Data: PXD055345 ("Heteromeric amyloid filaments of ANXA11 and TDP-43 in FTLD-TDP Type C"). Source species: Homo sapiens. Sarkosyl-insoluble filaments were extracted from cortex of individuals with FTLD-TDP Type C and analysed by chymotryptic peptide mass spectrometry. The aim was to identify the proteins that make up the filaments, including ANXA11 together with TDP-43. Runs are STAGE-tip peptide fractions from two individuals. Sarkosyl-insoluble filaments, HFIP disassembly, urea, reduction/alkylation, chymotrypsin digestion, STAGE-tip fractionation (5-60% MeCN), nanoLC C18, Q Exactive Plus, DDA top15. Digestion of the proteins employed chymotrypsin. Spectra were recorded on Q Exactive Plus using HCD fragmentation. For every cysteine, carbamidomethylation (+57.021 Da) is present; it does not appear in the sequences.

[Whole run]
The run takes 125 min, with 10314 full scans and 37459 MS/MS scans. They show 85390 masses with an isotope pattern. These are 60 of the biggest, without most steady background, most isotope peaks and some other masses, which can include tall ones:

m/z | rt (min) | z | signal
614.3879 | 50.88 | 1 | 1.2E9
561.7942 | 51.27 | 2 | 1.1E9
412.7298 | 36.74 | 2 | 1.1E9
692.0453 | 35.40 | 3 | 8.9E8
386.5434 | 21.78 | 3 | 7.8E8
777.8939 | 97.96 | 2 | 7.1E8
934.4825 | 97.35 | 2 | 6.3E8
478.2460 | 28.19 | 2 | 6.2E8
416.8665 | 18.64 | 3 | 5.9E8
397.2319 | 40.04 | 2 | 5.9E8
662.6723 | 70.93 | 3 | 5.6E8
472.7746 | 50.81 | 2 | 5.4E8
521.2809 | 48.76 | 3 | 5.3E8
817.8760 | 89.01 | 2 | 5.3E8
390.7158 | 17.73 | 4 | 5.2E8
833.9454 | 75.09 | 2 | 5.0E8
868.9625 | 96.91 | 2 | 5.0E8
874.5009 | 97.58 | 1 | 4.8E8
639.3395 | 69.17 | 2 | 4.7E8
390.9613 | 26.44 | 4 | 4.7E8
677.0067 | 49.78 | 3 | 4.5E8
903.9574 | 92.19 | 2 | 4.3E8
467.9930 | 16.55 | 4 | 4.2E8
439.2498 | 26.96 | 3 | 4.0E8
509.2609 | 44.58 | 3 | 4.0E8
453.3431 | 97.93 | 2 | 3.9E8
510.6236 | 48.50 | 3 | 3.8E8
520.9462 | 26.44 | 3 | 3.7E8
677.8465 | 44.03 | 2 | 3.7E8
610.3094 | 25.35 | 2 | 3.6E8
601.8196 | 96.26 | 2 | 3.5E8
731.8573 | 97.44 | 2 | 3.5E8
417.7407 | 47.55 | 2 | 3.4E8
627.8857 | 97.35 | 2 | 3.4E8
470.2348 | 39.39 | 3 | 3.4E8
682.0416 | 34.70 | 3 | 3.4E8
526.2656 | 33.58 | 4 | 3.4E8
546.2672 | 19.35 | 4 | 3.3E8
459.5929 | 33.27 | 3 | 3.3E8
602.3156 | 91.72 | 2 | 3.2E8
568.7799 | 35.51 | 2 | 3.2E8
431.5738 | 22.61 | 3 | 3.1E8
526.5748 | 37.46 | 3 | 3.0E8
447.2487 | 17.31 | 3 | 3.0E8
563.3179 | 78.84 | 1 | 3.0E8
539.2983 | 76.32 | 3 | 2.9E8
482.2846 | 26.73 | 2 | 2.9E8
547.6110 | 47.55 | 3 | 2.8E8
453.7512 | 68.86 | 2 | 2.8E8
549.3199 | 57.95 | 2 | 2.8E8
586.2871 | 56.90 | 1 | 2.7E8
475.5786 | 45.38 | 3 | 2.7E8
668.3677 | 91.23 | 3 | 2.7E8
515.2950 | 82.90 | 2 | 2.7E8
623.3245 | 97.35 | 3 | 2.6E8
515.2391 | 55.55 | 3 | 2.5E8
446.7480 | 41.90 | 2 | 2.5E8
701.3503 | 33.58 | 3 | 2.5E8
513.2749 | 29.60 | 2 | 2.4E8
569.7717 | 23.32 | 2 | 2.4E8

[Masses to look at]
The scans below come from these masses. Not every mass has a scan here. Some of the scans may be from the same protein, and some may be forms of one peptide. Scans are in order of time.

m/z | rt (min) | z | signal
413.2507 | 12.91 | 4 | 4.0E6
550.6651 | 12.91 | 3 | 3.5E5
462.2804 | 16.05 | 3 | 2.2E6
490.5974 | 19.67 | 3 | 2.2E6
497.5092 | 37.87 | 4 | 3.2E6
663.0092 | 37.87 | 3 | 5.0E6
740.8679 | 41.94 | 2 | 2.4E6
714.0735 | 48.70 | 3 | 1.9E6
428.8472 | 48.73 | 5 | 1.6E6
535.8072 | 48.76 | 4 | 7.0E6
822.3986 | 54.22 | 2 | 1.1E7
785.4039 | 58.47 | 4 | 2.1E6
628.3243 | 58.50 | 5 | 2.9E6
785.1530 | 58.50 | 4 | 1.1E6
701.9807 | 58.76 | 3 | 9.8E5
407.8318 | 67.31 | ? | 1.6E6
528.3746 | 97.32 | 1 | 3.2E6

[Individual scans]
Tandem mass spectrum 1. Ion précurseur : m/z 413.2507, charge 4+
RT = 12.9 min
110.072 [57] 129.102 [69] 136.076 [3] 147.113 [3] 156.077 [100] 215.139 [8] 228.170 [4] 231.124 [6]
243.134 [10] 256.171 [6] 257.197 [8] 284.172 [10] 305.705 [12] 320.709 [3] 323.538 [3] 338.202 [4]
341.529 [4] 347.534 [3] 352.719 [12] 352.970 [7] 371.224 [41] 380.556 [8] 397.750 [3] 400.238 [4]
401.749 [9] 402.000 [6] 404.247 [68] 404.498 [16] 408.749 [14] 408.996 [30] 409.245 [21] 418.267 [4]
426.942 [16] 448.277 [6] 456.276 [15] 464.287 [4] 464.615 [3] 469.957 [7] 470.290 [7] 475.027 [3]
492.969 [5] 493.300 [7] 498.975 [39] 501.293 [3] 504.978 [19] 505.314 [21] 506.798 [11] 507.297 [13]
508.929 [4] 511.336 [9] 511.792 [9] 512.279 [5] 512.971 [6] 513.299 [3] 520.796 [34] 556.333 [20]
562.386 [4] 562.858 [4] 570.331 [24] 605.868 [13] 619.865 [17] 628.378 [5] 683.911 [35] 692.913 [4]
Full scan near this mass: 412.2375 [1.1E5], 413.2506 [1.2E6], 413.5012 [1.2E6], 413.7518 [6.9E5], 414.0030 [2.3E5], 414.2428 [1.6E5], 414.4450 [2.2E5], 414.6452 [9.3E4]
Peak identities: y1 +H 156.08 | y2 +K 284.17 | y4 +VK 511.34 | y4^2 256.17 | y5^2 +V 305.71 | y10^3 426.94 | y11^3 +E 469.96 | y11^4 352.72 | y12^3 +E 512.97 | b2 +LE 243.13 | b7^2 456.28 | b8^2 +E 520.80 | b8^3 347.53 | b9^2 +V 570.33 | b9^3 380.56 | b10^2 +V 619.87 | b11^2 +K 683.91 | b12^3 +K 498.98 | b8-18^2 511.79 | b8-17^2 512.28 | a2 215.14 | parent-18^4 408.75 | parent-17^4 409.00 | VK internal 228.17 | KK internal 257.20 | H immonium 110.07 | y11^4 isotope 352.97 | parent-17^4 isotope 409.25 | y11^3 isotope 470.29
Likeliest peptide: LEERRVKEVVKKH
Reliability: very strong
Source protein: Heat shock protein HSP 90-beta (HSP90AB1, P08238) (or a close relative)

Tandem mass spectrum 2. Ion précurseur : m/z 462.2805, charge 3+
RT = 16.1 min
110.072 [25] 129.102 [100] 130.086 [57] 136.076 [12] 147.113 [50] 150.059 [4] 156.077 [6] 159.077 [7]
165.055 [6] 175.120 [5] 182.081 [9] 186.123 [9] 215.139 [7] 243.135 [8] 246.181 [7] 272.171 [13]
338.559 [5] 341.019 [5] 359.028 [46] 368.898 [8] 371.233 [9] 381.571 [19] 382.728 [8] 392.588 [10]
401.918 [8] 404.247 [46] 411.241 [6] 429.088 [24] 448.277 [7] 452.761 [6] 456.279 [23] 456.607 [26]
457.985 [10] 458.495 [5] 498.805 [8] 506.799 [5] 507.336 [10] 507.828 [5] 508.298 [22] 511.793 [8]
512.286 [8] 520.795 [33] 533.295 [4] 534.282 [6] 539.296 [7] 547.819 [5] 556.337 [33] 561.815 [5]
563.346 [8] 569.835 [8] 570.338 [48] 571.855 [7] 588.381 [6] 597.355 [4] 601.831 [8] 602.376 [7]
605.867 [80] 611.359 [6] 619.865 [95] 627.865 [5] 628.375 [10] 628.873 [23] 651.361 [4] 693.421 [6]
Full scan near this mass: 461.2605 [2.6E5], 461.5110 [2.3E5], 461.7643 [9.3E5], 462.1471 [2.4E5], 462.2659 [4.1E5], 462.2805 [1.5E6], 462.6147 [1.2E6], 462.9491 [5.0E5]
Compared with scan 1, this peptide measures about 265.15 Da lighter. Shared peaks include scan 1's b2, b7^2, b8^2, b9^2 and b10^2. Moved by the same mass, divided by the ion's charge: that scan's y4 to 246.18 (y2 here), y10^3 to 338.56 (y8^3 here), y11^3 to 381.57 (y9^3 here).
Peak identities: y1 +K 147.11 | y2 +V 246.18 | y5 +KEV 602.38 | y8^2 +RRV 507.34 | y8^3 338.56 | y9^2 +E 571.86 | y9^3 381.57 | b2 +LE 243.14 | b7^2 456.28 | b8^2 +E 520.80 | b9^2 +V 570.34 | b10^2 +V 619.87 | y1-18 129.10 | y1-17 130.09 | y9-17^2 563.35 | y10-17^2 627.87 | b8-18^2 511.79 | b8-17^2 512.29 | b9-17^2 561.82 | b10-17^2 611.36 | a2 215.14 | parent-17^3 456.61
Likeliest peptide: LEERRVKEVVK
Reliability: very strong
Source protein: Heat shock protein HSP 90-beta (HSP90AB1, P08238) (or a close relative)

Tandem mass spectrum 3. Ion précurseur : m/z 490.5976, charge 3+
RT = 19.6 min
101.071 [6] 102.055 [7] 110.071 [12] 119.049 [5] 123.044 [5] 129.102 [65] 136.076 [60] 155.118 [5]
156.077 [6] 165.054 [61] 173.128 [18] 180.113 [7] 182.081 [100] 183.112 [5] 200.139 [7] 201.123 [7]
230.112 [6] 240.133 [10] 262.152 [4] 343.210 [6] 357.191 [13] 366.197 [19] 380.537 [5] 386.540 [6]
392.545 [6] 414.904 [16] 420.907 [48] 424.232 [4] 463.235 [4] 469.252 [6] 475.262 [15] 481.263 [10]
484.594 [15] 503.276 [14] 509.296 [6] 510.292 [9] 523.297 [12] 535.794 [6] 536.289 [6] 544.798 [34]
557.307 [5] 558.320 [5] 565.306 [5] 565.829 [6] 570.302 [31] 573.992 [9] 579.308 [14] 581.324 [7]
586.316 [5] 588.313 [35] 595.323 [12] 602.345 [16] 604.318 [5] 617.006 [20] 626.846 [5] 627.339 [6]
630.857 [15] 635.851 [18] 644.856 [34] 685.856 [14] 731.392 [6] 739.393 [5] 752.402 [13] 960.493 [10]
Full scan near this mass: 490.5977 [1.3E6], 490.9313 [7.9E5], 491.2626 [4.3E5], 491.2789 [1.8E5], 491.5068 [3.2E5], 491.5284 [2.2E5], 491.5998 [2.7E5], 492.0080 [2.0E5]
Peak identities: y1 +Y 182.08 | y4 +KSI 510.29 | y6 +TQ 739.39 | y11^2 685.86 | b3 +VSR 343.21 | b5 +MK 602.35 | b6 +E 731.39 | b6^2 366.20 | b8 +TQ 960.49 | b9^2 +K 544.80 | b10^2 +S 588.31 | b11^2 +I 644.86 | b6-18^2 357.19 | b9-18^2 535.79 | b9-17^2 536.29 | b10-18^2 579.31 | b11-18^2 635.85 | parent-18^3 484.59 | SI-28 internal 173.13 | SI-18 internal 183.11 | SI internal 201.12 | TQ internal 230.11 | SRMK internal 503.28 | Q immonium 101.07 | E immonium 102.06 | Y immonium 136.08
Likeliest peptide: VSRMKETQKSIY
Reliability: very strong
Source protein: Heat shock protein HSP 90-beta (HSP90AB1, P08238)

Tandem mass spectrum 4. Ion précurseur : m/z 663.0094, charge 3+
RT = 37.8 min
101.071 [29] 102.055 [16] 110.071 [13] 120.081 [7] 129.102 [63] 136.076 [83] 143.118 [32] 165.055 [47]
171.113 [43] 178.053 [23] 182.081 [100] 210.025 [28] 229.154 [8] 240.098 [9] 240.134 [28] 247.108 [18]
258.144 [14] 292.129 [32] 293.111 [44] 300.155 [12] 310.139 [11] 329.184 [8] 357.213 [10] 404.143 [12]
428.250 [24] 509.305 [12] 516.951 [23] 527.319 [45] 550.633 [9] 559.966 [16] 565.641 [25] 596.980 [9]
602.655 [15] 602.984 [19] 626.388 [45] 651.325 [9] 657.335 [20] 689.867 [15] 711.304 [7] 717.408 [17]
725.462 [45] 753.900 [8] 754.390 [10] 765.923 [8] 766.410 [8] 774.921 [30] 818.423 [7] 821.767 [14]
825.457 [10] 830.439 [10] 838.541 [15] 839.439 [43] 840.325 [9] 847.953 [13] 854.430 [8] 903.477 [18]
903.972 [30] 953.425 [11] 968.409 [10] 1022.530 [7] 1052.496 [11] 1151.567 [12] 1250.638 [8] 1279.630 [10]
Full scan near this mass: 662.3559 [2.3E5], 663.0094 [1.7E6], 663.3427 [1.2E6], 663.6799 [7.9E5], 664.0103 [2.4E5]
Peak identities: y1 +Y 182.08 | y2 +Q 310.14 | b2 +VA 171.11 | b3 +E 300.16 | b4 +K 428.25 | b5 +V 527.32 | b6 +V 626.39 | b7 +V 725.46 | b8 +I 838.54 | b13^2 717.41 | b14^2 +D 774.92 | b15^2 +E 839.44 | b16^2 +Q 903.48 | y2-18 292.13 | y2-17 293.11 | b5-18 509.31 | b14-18^2 765.92 | b14-17^2 766.41 | b15-18^2 830.44 | a2 143.12 | parent-17^3 657.34 | EK-18 internal 240.13 | EK internal 258.14 | AEK internal 329.18 | EKV internal 357.21 | Q immonium 101.07 | E immonium 102.06 | H immonium 110.07 | Y immonium 136.08 | b16^2 isotope 903.97
Likeliest peptide: VAEKVVVITKHNDDEQY
Reliability: very strong
Source protein: Heat shock protein HSP 90-beta (HSP90AB1, P08238)

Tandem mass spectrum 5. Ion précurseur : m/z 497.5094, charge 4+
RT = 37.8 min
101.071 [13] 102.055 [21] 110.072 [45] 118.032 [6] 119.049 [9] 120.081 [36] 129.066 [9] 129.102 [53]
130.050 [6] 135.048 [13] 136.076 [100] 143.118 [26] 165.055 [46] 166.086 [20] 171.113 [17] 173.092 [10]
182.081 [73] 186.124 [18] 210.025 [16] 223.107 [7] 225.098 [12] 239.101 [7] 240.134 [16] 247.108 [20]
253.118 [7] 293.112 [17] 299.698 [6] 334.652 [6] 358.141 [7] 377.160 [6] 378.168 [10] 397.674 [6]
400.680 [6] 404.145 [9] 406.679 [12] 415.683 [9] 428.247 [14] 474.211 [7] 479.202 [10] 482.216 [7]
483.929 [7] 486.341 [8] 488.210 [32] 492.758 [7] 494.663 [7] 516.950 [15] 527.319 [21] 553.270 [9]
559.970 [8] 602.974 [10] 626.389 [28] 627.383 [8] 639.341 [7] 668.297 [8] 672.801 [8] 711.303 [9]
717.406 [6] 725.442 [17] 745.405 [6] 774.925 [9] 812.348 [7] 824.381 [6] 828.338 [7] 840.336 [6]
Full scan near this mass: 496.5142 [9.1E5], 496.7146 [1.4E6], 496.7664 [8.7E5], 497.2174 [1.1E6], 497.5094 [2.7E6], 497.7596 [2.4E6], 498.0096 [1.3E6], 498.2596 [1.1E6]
Same neutral mass as scan 4, at another charge and at about the same time. Shared peaks include scan 4's b2, b4, b5, b6, b13^2, b14^2 and y1.
Peak identities: y1 +Y 182.08 | b2 +VA 171.11 | b4 +EK 428.25 | b5 +V 527.32 | b6 +V 626.39 | b7 +V 725.44 | b13^2 717.41 | b14^2 +D 774.93 | b14^3 516.95 | b15^3 +E 559.97 | y2-17 293.11 | y11-17^2 672.80 | a2 143.12 | Q immonium 101.07 | E immonium 102.06 | H immonium 110.07 | Y immonium 136.08
Likeliest peptide: VAEKVVVITKHNDDEQY
Reliability: very strong
Source protein: Heat shock protein HSP 90-beta (HSP90AB1, P08238)

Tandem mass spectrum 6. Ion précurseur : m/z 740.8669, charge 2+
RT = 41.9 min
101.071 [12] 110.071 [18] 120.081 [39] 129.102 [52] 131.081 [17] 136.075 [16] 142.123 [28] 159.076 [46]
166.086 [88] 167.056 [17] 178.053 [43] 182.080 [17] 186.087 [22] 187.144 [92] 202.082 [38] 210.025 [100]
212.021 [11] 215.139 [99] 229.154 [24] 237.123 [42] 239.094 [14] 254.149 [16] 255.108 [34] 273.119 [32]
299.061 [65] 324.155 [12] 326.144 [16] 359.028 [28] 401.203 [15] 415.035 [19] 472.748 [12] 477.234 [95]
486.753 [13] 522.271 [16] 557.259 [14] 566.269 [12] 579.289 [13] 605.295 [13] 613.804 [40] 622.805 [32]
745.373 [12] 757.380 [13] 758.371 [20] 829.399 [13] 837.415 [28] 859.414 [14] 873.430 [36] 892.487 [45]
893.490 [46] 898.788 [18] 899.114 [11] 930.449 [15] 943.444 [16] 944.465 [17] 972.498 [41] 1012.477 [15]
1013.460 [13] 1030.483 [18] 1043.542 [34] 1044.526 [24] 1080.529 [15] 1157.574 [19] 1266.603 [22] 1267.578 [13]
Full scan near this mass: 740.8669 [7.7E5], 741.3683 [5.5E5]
Peak identities: y1 +F 166.09 | y2 +A 237.12 | y3 +S 324.16 | y10 1080.53 | y11^2 +E 605.30 | y12 +G 1266.60 | b2 +IT 215.14 | b4 +GE 401.20 | b7 +SKE 745.37 | b8 +Q 873.43 | b9 +V 972.50 | b9^2 486.75 | b10 +A 1043.54 | b10^2 522.27 | b11 +N 1157.57 | b11^2 579.29 | b12^2 +S 622.81 | b3-18 254.15 | b12-18^2 613.80 | a2 187.14 | ANS-18 internal 255.11 | ANS internal 273.12 | Q immonium 101.07 | F immonium 120.08
Likeliest peptide: ITGESKEQVANSAF
Reliability: weak
Could also be: ITGETKDQVANSAF [weak]
Source protein: Heat shock protein HSP 90-beta (HSP90AB1, P08238) (or a close relative), if the peptide is right

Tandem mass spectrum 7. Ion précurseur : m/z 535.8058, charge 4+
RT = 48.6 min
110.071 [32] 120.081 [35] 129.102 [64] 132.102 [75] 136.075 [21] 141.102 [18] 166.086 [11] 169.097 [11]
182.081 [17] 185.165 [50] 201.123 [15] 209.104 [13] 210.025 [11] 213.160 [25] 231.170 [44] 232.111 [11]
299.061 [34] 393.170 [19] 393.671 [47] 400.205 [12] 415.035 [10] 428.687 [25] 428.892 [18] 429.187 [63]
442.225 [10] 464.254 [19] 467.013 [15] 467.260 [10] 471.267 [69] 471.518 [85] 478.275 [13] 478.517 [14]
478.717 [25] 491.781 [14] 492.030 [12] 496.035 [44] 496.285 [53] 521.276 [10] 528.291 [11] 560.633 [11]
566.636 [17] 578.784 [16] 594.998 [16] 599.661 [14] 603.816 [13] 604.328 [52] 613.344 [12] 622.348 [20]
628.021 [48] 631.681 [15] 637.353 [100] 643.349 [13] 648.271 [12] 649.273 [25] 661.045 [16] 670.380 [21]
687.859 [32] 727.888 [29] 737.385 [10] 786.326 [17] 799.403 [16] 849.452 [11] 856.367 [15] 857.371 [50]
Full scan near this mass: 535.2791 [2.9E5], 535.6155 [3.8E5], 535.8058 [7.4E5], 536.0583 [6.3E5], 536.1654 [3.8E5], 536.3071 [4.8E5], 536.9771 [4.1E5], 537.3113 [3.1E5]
Peak identities: y1 +L 132.10 | y2 +V 231.17 | b5 613.34 | b7 +AD 799.40 | b7^2 400.21 | b8^2 +K 464.25 | b9^2 +N 521.28 | b10^2 +D 578.78 | b11^3 +K 428.89 | b13^2 +AV 727.89 | b14^3 +K 528.29 | b15^2 +D 849.45 | b15^3 566.64 | b16^3 +L 604.33 | b17^3 +V 637.35 | b18^3 +V 670.38 | y2-18 213.16
Likeliest peptide: RQKAEADKNDKAVKDLVVL
Reliability: very strong
Source protein: Heat shock protein HSP 90-beta (HSP90AB1, P08238) (or a close relative)

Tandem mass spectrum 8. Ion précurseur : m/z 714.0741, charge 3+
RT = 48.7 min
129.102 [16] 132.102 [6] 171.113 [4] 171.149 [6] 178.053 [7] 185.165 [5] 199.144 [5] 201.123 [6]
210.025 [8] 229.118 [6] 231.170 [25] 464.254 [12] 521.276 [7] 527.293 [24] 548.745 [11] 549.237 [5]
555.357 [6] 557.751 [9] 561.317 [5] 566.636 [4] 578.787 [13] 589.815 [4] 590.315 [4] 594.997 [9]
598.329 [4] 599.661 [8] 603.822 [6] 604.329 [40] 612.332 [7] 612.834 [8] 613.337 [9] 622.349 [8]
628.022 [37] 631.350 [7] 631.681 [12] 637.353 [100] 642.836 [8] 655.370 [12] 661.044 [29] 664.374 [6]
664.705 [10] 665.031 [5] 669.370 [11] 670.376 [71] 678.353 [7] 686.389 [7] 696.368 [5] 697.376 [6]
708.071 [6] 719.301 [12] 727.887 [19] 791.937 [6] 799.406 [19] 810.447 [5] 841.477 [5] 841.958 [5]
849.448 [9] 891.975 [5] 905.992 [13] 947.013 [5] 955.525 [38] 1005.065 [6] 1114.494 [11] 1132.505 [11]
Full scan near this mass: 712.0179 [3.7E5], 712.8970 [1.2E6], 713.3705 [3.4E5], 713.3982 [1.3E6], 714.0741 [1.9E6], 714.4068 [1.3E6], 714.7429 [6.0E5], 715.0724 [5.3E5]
Same neutral mass as scan 7, at another charge and at about the same time. The peaks in common include scan 7's b7, b8^2, b9^2, b10^2, b13^2, b15^2, y1 and y2.
Peak identities: y1 +L 132.10 | y2 +V 231.17 | b5 613.34 | b7 +AD 799.41 | b8^2 +K 464.25 | b9^2 +N 521.28 | b10^2 +D 578.79 | b11^2 +K 642.84 | b12^2 +A 678.35 | b13^2 +V 727.89 | b14^2 +K 791.94 | b15^2 +D 849.45 | b16^2 +L 905.99 | b17^2 +V 955.53 | b18^2 +V 1005.07 | b17-17^2 947.01 | parent-18^3 708.07
Likeliest peptide: RQKAEADKNDKAVKDLVVL
Reliability: very strong
Source protein: Heat shock protein HSP 90-beta (HSP90AB1, P08238) (or a close relative)

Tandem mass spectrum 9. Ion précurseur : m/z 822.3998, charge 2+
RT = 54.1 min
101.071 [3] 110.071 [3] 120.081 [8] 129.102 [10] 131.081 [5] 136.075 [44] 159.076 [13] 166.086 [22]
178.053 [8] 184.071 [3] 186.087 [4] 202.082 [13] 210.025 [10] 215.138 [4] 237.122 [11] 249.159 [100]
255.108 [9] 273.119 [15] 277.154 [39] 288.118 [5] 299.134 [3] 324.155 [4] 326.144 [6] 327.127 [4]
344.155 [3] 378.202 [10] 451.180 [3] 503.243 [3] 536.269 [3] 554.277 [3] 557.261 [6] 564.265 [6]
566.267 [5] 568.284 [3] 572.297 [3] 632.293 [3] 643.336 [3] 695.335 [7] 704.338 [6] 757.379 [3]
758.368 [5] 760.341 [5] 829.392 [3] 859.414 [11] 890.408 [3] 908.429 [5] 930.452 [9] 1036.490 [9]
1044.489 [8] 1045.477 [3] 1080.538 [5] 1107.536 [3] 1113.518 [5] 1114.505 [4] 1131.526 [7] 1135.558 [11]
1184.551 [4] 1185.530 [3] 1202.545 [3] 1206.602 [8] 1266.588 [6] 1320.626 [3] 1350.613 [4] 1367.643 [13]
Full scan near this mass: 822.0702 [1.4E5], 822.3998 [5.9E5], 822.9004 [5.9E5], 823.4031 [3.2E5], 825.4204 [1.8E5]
Peak identities: y1 +F 166.09 | y2 +A 237.12 | y3 +S 324.16 | y10 1080.54 | y12 +GE 1266.59 | y13 +T 1367.64 | b2 +YI 277.15 | b3 +T 378.20 | b5 +GE 564.27 | b8 +SKE 908.43 | b9 +Q 1036.49 | b10 +V 1135.56 | b10^2 568.28 | b11 +A 1206.60 | b12 +N 1320.63 | b13^2 +S 704.34 | y13-17 1350.61 | b13-18^2 695.34 | a2 249.16 | a5 536.27 | TG-28 internal 131.08 | TG internal 159.08 | NS-18 internal 184.07 | AN internal 186.09 | NS internal 202.08 | IT internal 215.14 | ANS-18 internal 255.11 | ANS internal 273.12 | TGE internal 288.12 | ANSA internal 344.16 | Q immonium 101.07 | F immonium 120.08 | Y immonium 136.08
Likeliest peptide: YITGESKEQVANSAF
Reliability: weak
Could also be: YITGETKDQVANSAF [weak]
Source protein: Heat shock protein HSP 90-beta (HSP90AB1, P08238) (or a close relative), if the peptide is right

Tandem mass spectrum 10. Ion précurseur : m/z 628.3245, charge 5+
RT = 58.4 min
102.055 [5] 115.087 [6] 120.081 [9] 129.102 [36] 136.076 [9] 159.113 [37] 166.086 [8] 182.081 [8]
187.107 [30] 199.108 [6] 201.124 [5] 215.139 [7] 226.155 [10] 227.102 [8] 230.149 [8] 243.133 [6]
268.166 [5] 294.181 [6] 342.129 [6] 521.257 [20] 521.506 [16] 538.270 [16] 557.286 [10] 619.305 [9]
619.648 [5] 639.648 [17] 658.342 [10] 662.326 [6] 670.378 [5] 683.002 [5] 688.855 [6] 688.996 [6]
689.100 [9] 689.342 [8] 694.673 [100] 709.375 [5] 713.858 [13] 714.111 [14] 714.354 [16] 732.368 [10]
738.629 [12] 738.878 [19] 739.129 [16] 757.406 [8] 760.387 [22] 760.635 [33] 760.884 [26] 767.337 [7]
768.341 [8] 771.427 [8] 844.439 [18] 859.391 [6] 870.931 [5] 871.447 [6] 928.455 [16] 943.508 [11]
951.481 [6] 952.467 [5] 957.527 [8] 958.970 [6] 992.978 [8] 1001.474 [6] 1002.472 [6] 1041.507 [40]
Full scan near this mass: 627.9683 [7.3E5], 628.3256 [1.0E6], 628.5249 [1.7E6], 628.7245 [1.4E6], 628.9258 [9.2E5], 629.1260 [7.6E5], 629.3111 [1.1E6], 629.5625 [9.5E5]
Peak identities: y1 +F 166.09 | y2 +K 294.18 | y15^2 928.46 | y15^3 619.31 | y16^2 +E 992.98 | y16^3 662.33 | y17^2 +P 1041.51 | y17^3 694.67 | y18^3 +L 732.37 | y24^3 951.48 | b2 +VS 187.11 | b9 943.51 | b3-18 268.17 | a2 159.11 | PED internal 342.13 | E immonium 102.06 | F immonium 120.08
Likeliest peptide: VSVTKEGLELPEDEEEKKKMEESKAKF
Reliability: strong
Source protein: Heat shock protein HSP 90-beta (HSP90AB1, P08238)

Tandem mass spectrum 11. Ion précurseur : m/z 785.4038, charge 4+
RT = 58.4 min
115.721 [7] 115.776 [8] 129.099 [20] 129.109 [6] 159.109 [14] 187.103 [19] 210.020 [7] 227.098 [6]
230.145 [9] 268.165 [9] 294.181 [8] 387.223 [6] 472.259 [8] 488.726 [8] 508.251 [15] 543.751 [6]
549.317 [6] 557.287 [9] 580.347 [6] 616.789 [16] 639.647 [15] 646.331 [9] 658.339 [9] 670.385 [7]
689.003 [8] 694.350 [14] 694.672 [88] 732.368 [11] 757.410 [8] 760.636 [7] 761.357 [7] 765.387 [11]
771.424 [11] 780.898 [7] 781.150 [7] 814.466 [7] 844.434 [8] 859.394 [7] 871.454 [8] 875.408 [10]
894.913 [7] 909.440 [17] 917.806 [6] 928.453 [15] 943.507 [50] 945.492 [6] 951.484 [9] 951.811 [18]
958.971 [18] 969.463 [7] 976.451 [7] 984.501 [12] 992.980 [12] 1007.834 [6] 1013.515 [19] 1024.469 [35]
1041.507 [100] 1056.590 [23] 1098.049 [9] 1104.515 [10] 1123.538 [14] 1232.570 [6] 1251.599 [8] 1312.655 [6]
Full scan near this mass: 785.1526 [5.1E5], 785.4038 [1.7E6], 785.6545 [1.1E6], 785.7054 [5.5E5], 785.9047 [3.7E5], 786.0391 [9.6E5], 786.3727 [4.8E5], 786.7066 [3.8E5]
Peak identities: y2 +KF 294.18 | y5 +SKA 580.35 | y8 +MEE 969.46 | y15^2 928.45 | y16^2 +E 992.98 | y17^2 +P 1041.51 | y17^3 694.67 | y18^2 +L 1098.05 | y18^3 732.37 | y23^3 917.81 | y24^3 +T 951.48 | y25^3 +V 984.50 | y26^3 +S 1013.52 | b4 387.22 | b8 814.47 | b9 +E 943.51 | b9^2 472.26 | b10 +L 1056.59 | b3-18 268.17 | parent-17^4 780.90 | parent-17^4 isotope 781.15 | y24^3 isotope 951.81
Likeliest peptide: VSVTKEGLELPEDEEEKKKMEESKAKF as its M+1 isotope
Reliability: strong
Source protein: Heat shock protein HSP 90-beta (HSP90AB1, P08238)

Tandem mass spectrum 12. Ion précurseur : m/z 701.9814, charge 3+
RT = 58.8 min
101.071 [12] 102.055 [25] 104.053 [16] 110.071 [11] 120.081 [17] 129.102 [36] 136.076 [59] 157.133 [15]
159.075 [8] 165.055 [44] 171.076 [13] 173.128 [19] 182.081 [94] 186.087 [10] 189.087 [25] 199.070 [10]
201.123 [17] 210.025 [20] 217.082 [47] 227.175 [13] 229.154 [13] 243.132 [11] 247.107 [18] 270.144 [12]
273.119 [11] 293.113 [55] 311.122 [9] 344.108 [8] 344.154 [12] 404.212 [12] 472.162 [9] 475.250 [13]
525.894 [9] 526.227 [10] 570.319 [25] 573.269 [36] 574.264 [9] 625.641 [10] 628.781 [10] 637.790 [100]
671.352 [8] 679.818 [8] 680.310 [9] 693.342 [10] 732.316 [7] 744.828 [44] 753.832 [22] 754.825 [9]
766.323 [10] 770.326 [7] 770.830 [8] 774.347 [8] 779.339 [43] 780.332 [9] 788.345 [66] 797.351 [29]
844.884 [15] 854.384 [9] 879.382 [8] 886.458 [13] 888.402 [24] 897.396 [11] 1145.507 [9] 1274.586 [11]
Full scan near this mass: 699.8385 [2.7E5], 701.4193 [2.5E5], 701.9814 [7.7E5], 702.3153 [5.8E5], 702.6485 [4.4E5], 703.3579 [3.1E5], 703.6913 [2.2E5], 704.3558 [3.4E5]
Peak identities: y1 +Y 182.08 | y2 +E 311.12 | b4 570.32 | b5 +T 671.35 | b7 +SQ 886.46 | b10^2 +SGD 573.27 | b11 +E 1274.59 | b11^2 637.79 | b13^2 +MT 753.83 | b14^2 +S 797.35 | b16^2 +LS 897.40 | y2-18 293.11 | b11-18^2 628.78 | b13-18^2 744.83 | b14-18^2 788.35 | b15-18^2 844.88 | b16-18^2 888.40 | TS-18 internal 171.08 | SL-28 internal 173.13 | TS internal 189.09 | SE-18 internal 199.07 | SL internal 201.12 | SE internal 217.08 | QSG internal 273.12 | Q immonium 101.07 | E immonium 102.06 | M immonium 104.05 | H immonium 110.07 | Y immonium 136.08
Likeliest peptide: LRYHTSQSGDEMTSLSEY
Reliability: very strong
Source protein: Heat shock protein HSP 90-beta (HSP90AB1, P08238)

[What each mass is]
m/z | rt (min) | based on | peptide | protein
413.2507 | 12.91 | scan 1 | LEERRVKEVVKKH | HSP90AB1 (or a close relative)
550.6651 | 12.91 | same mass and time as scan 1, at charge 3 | LEERRVKEVVKKH | HSP90AB1 (or a close relative)
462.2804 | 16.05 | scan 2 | LEERRVKEVVK | HSP90AB1 (or a close relative)
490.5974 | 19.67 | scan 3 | VSRMKETQKSIY | HSP90AB1
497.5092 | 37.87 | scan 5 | VAEKVVVITKHNDDEQY | HSP90AB1
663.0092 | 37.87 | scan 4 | VAEKVVVITKHNDDEQY | HSP90AB1
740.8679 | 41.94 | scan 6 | ITGESKEQVANSAF (uncertain) | HSP90AB1 (or a close relative), if the peptide is right
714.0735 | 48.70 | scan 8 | RQKAEADKNDKAVKDLVVL | HSP90AB1 (or a close relative)
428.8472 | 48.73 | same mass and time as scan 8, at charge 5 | RQKAEADKNDKAVKDLVVL | HSP90AB1 (or a close relative)
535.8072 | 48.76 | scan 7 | RQKAEADKNDKAVKDLVVL | HSP90AB1 (or a close relative)
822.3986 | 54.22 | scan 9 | YITGESKEQVANSAF (uncertain) | HSP90AB1 (or a close relative), if the peptide is right
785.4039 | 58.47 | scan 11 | VSVTKEGLELPEDEEEKKKMEESKAKF as its M+1 isotope | HSP90AB1
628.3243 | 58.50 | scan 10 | VSVTKEGLELPEDEEEKKKMEESKAKF | HSP90AB1
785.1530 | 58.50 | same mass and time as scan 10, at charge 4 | VSVTKEGLELPEDEEEKKKMEESKAKF | HSP90AB1
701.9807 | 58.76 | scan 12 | LRYHTSQSGDEMTSLSEY | HSP90AB1
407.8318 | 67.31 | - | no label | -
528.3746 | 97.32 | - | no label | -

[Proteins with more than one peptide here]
- Scans 1, 2, 3, 4, 5, 7, 8, 10, 11 and 12: 7 peptides of Heat shock protein HSP 90-beta (HSP90AB1, P08238). These scans cover residues 139-155, 193-205, 455-484, 534-560 and 639-657 of its 724 residues. 3 of the peptides could also come from a close relative. Scans 6 and 9 may belong here too.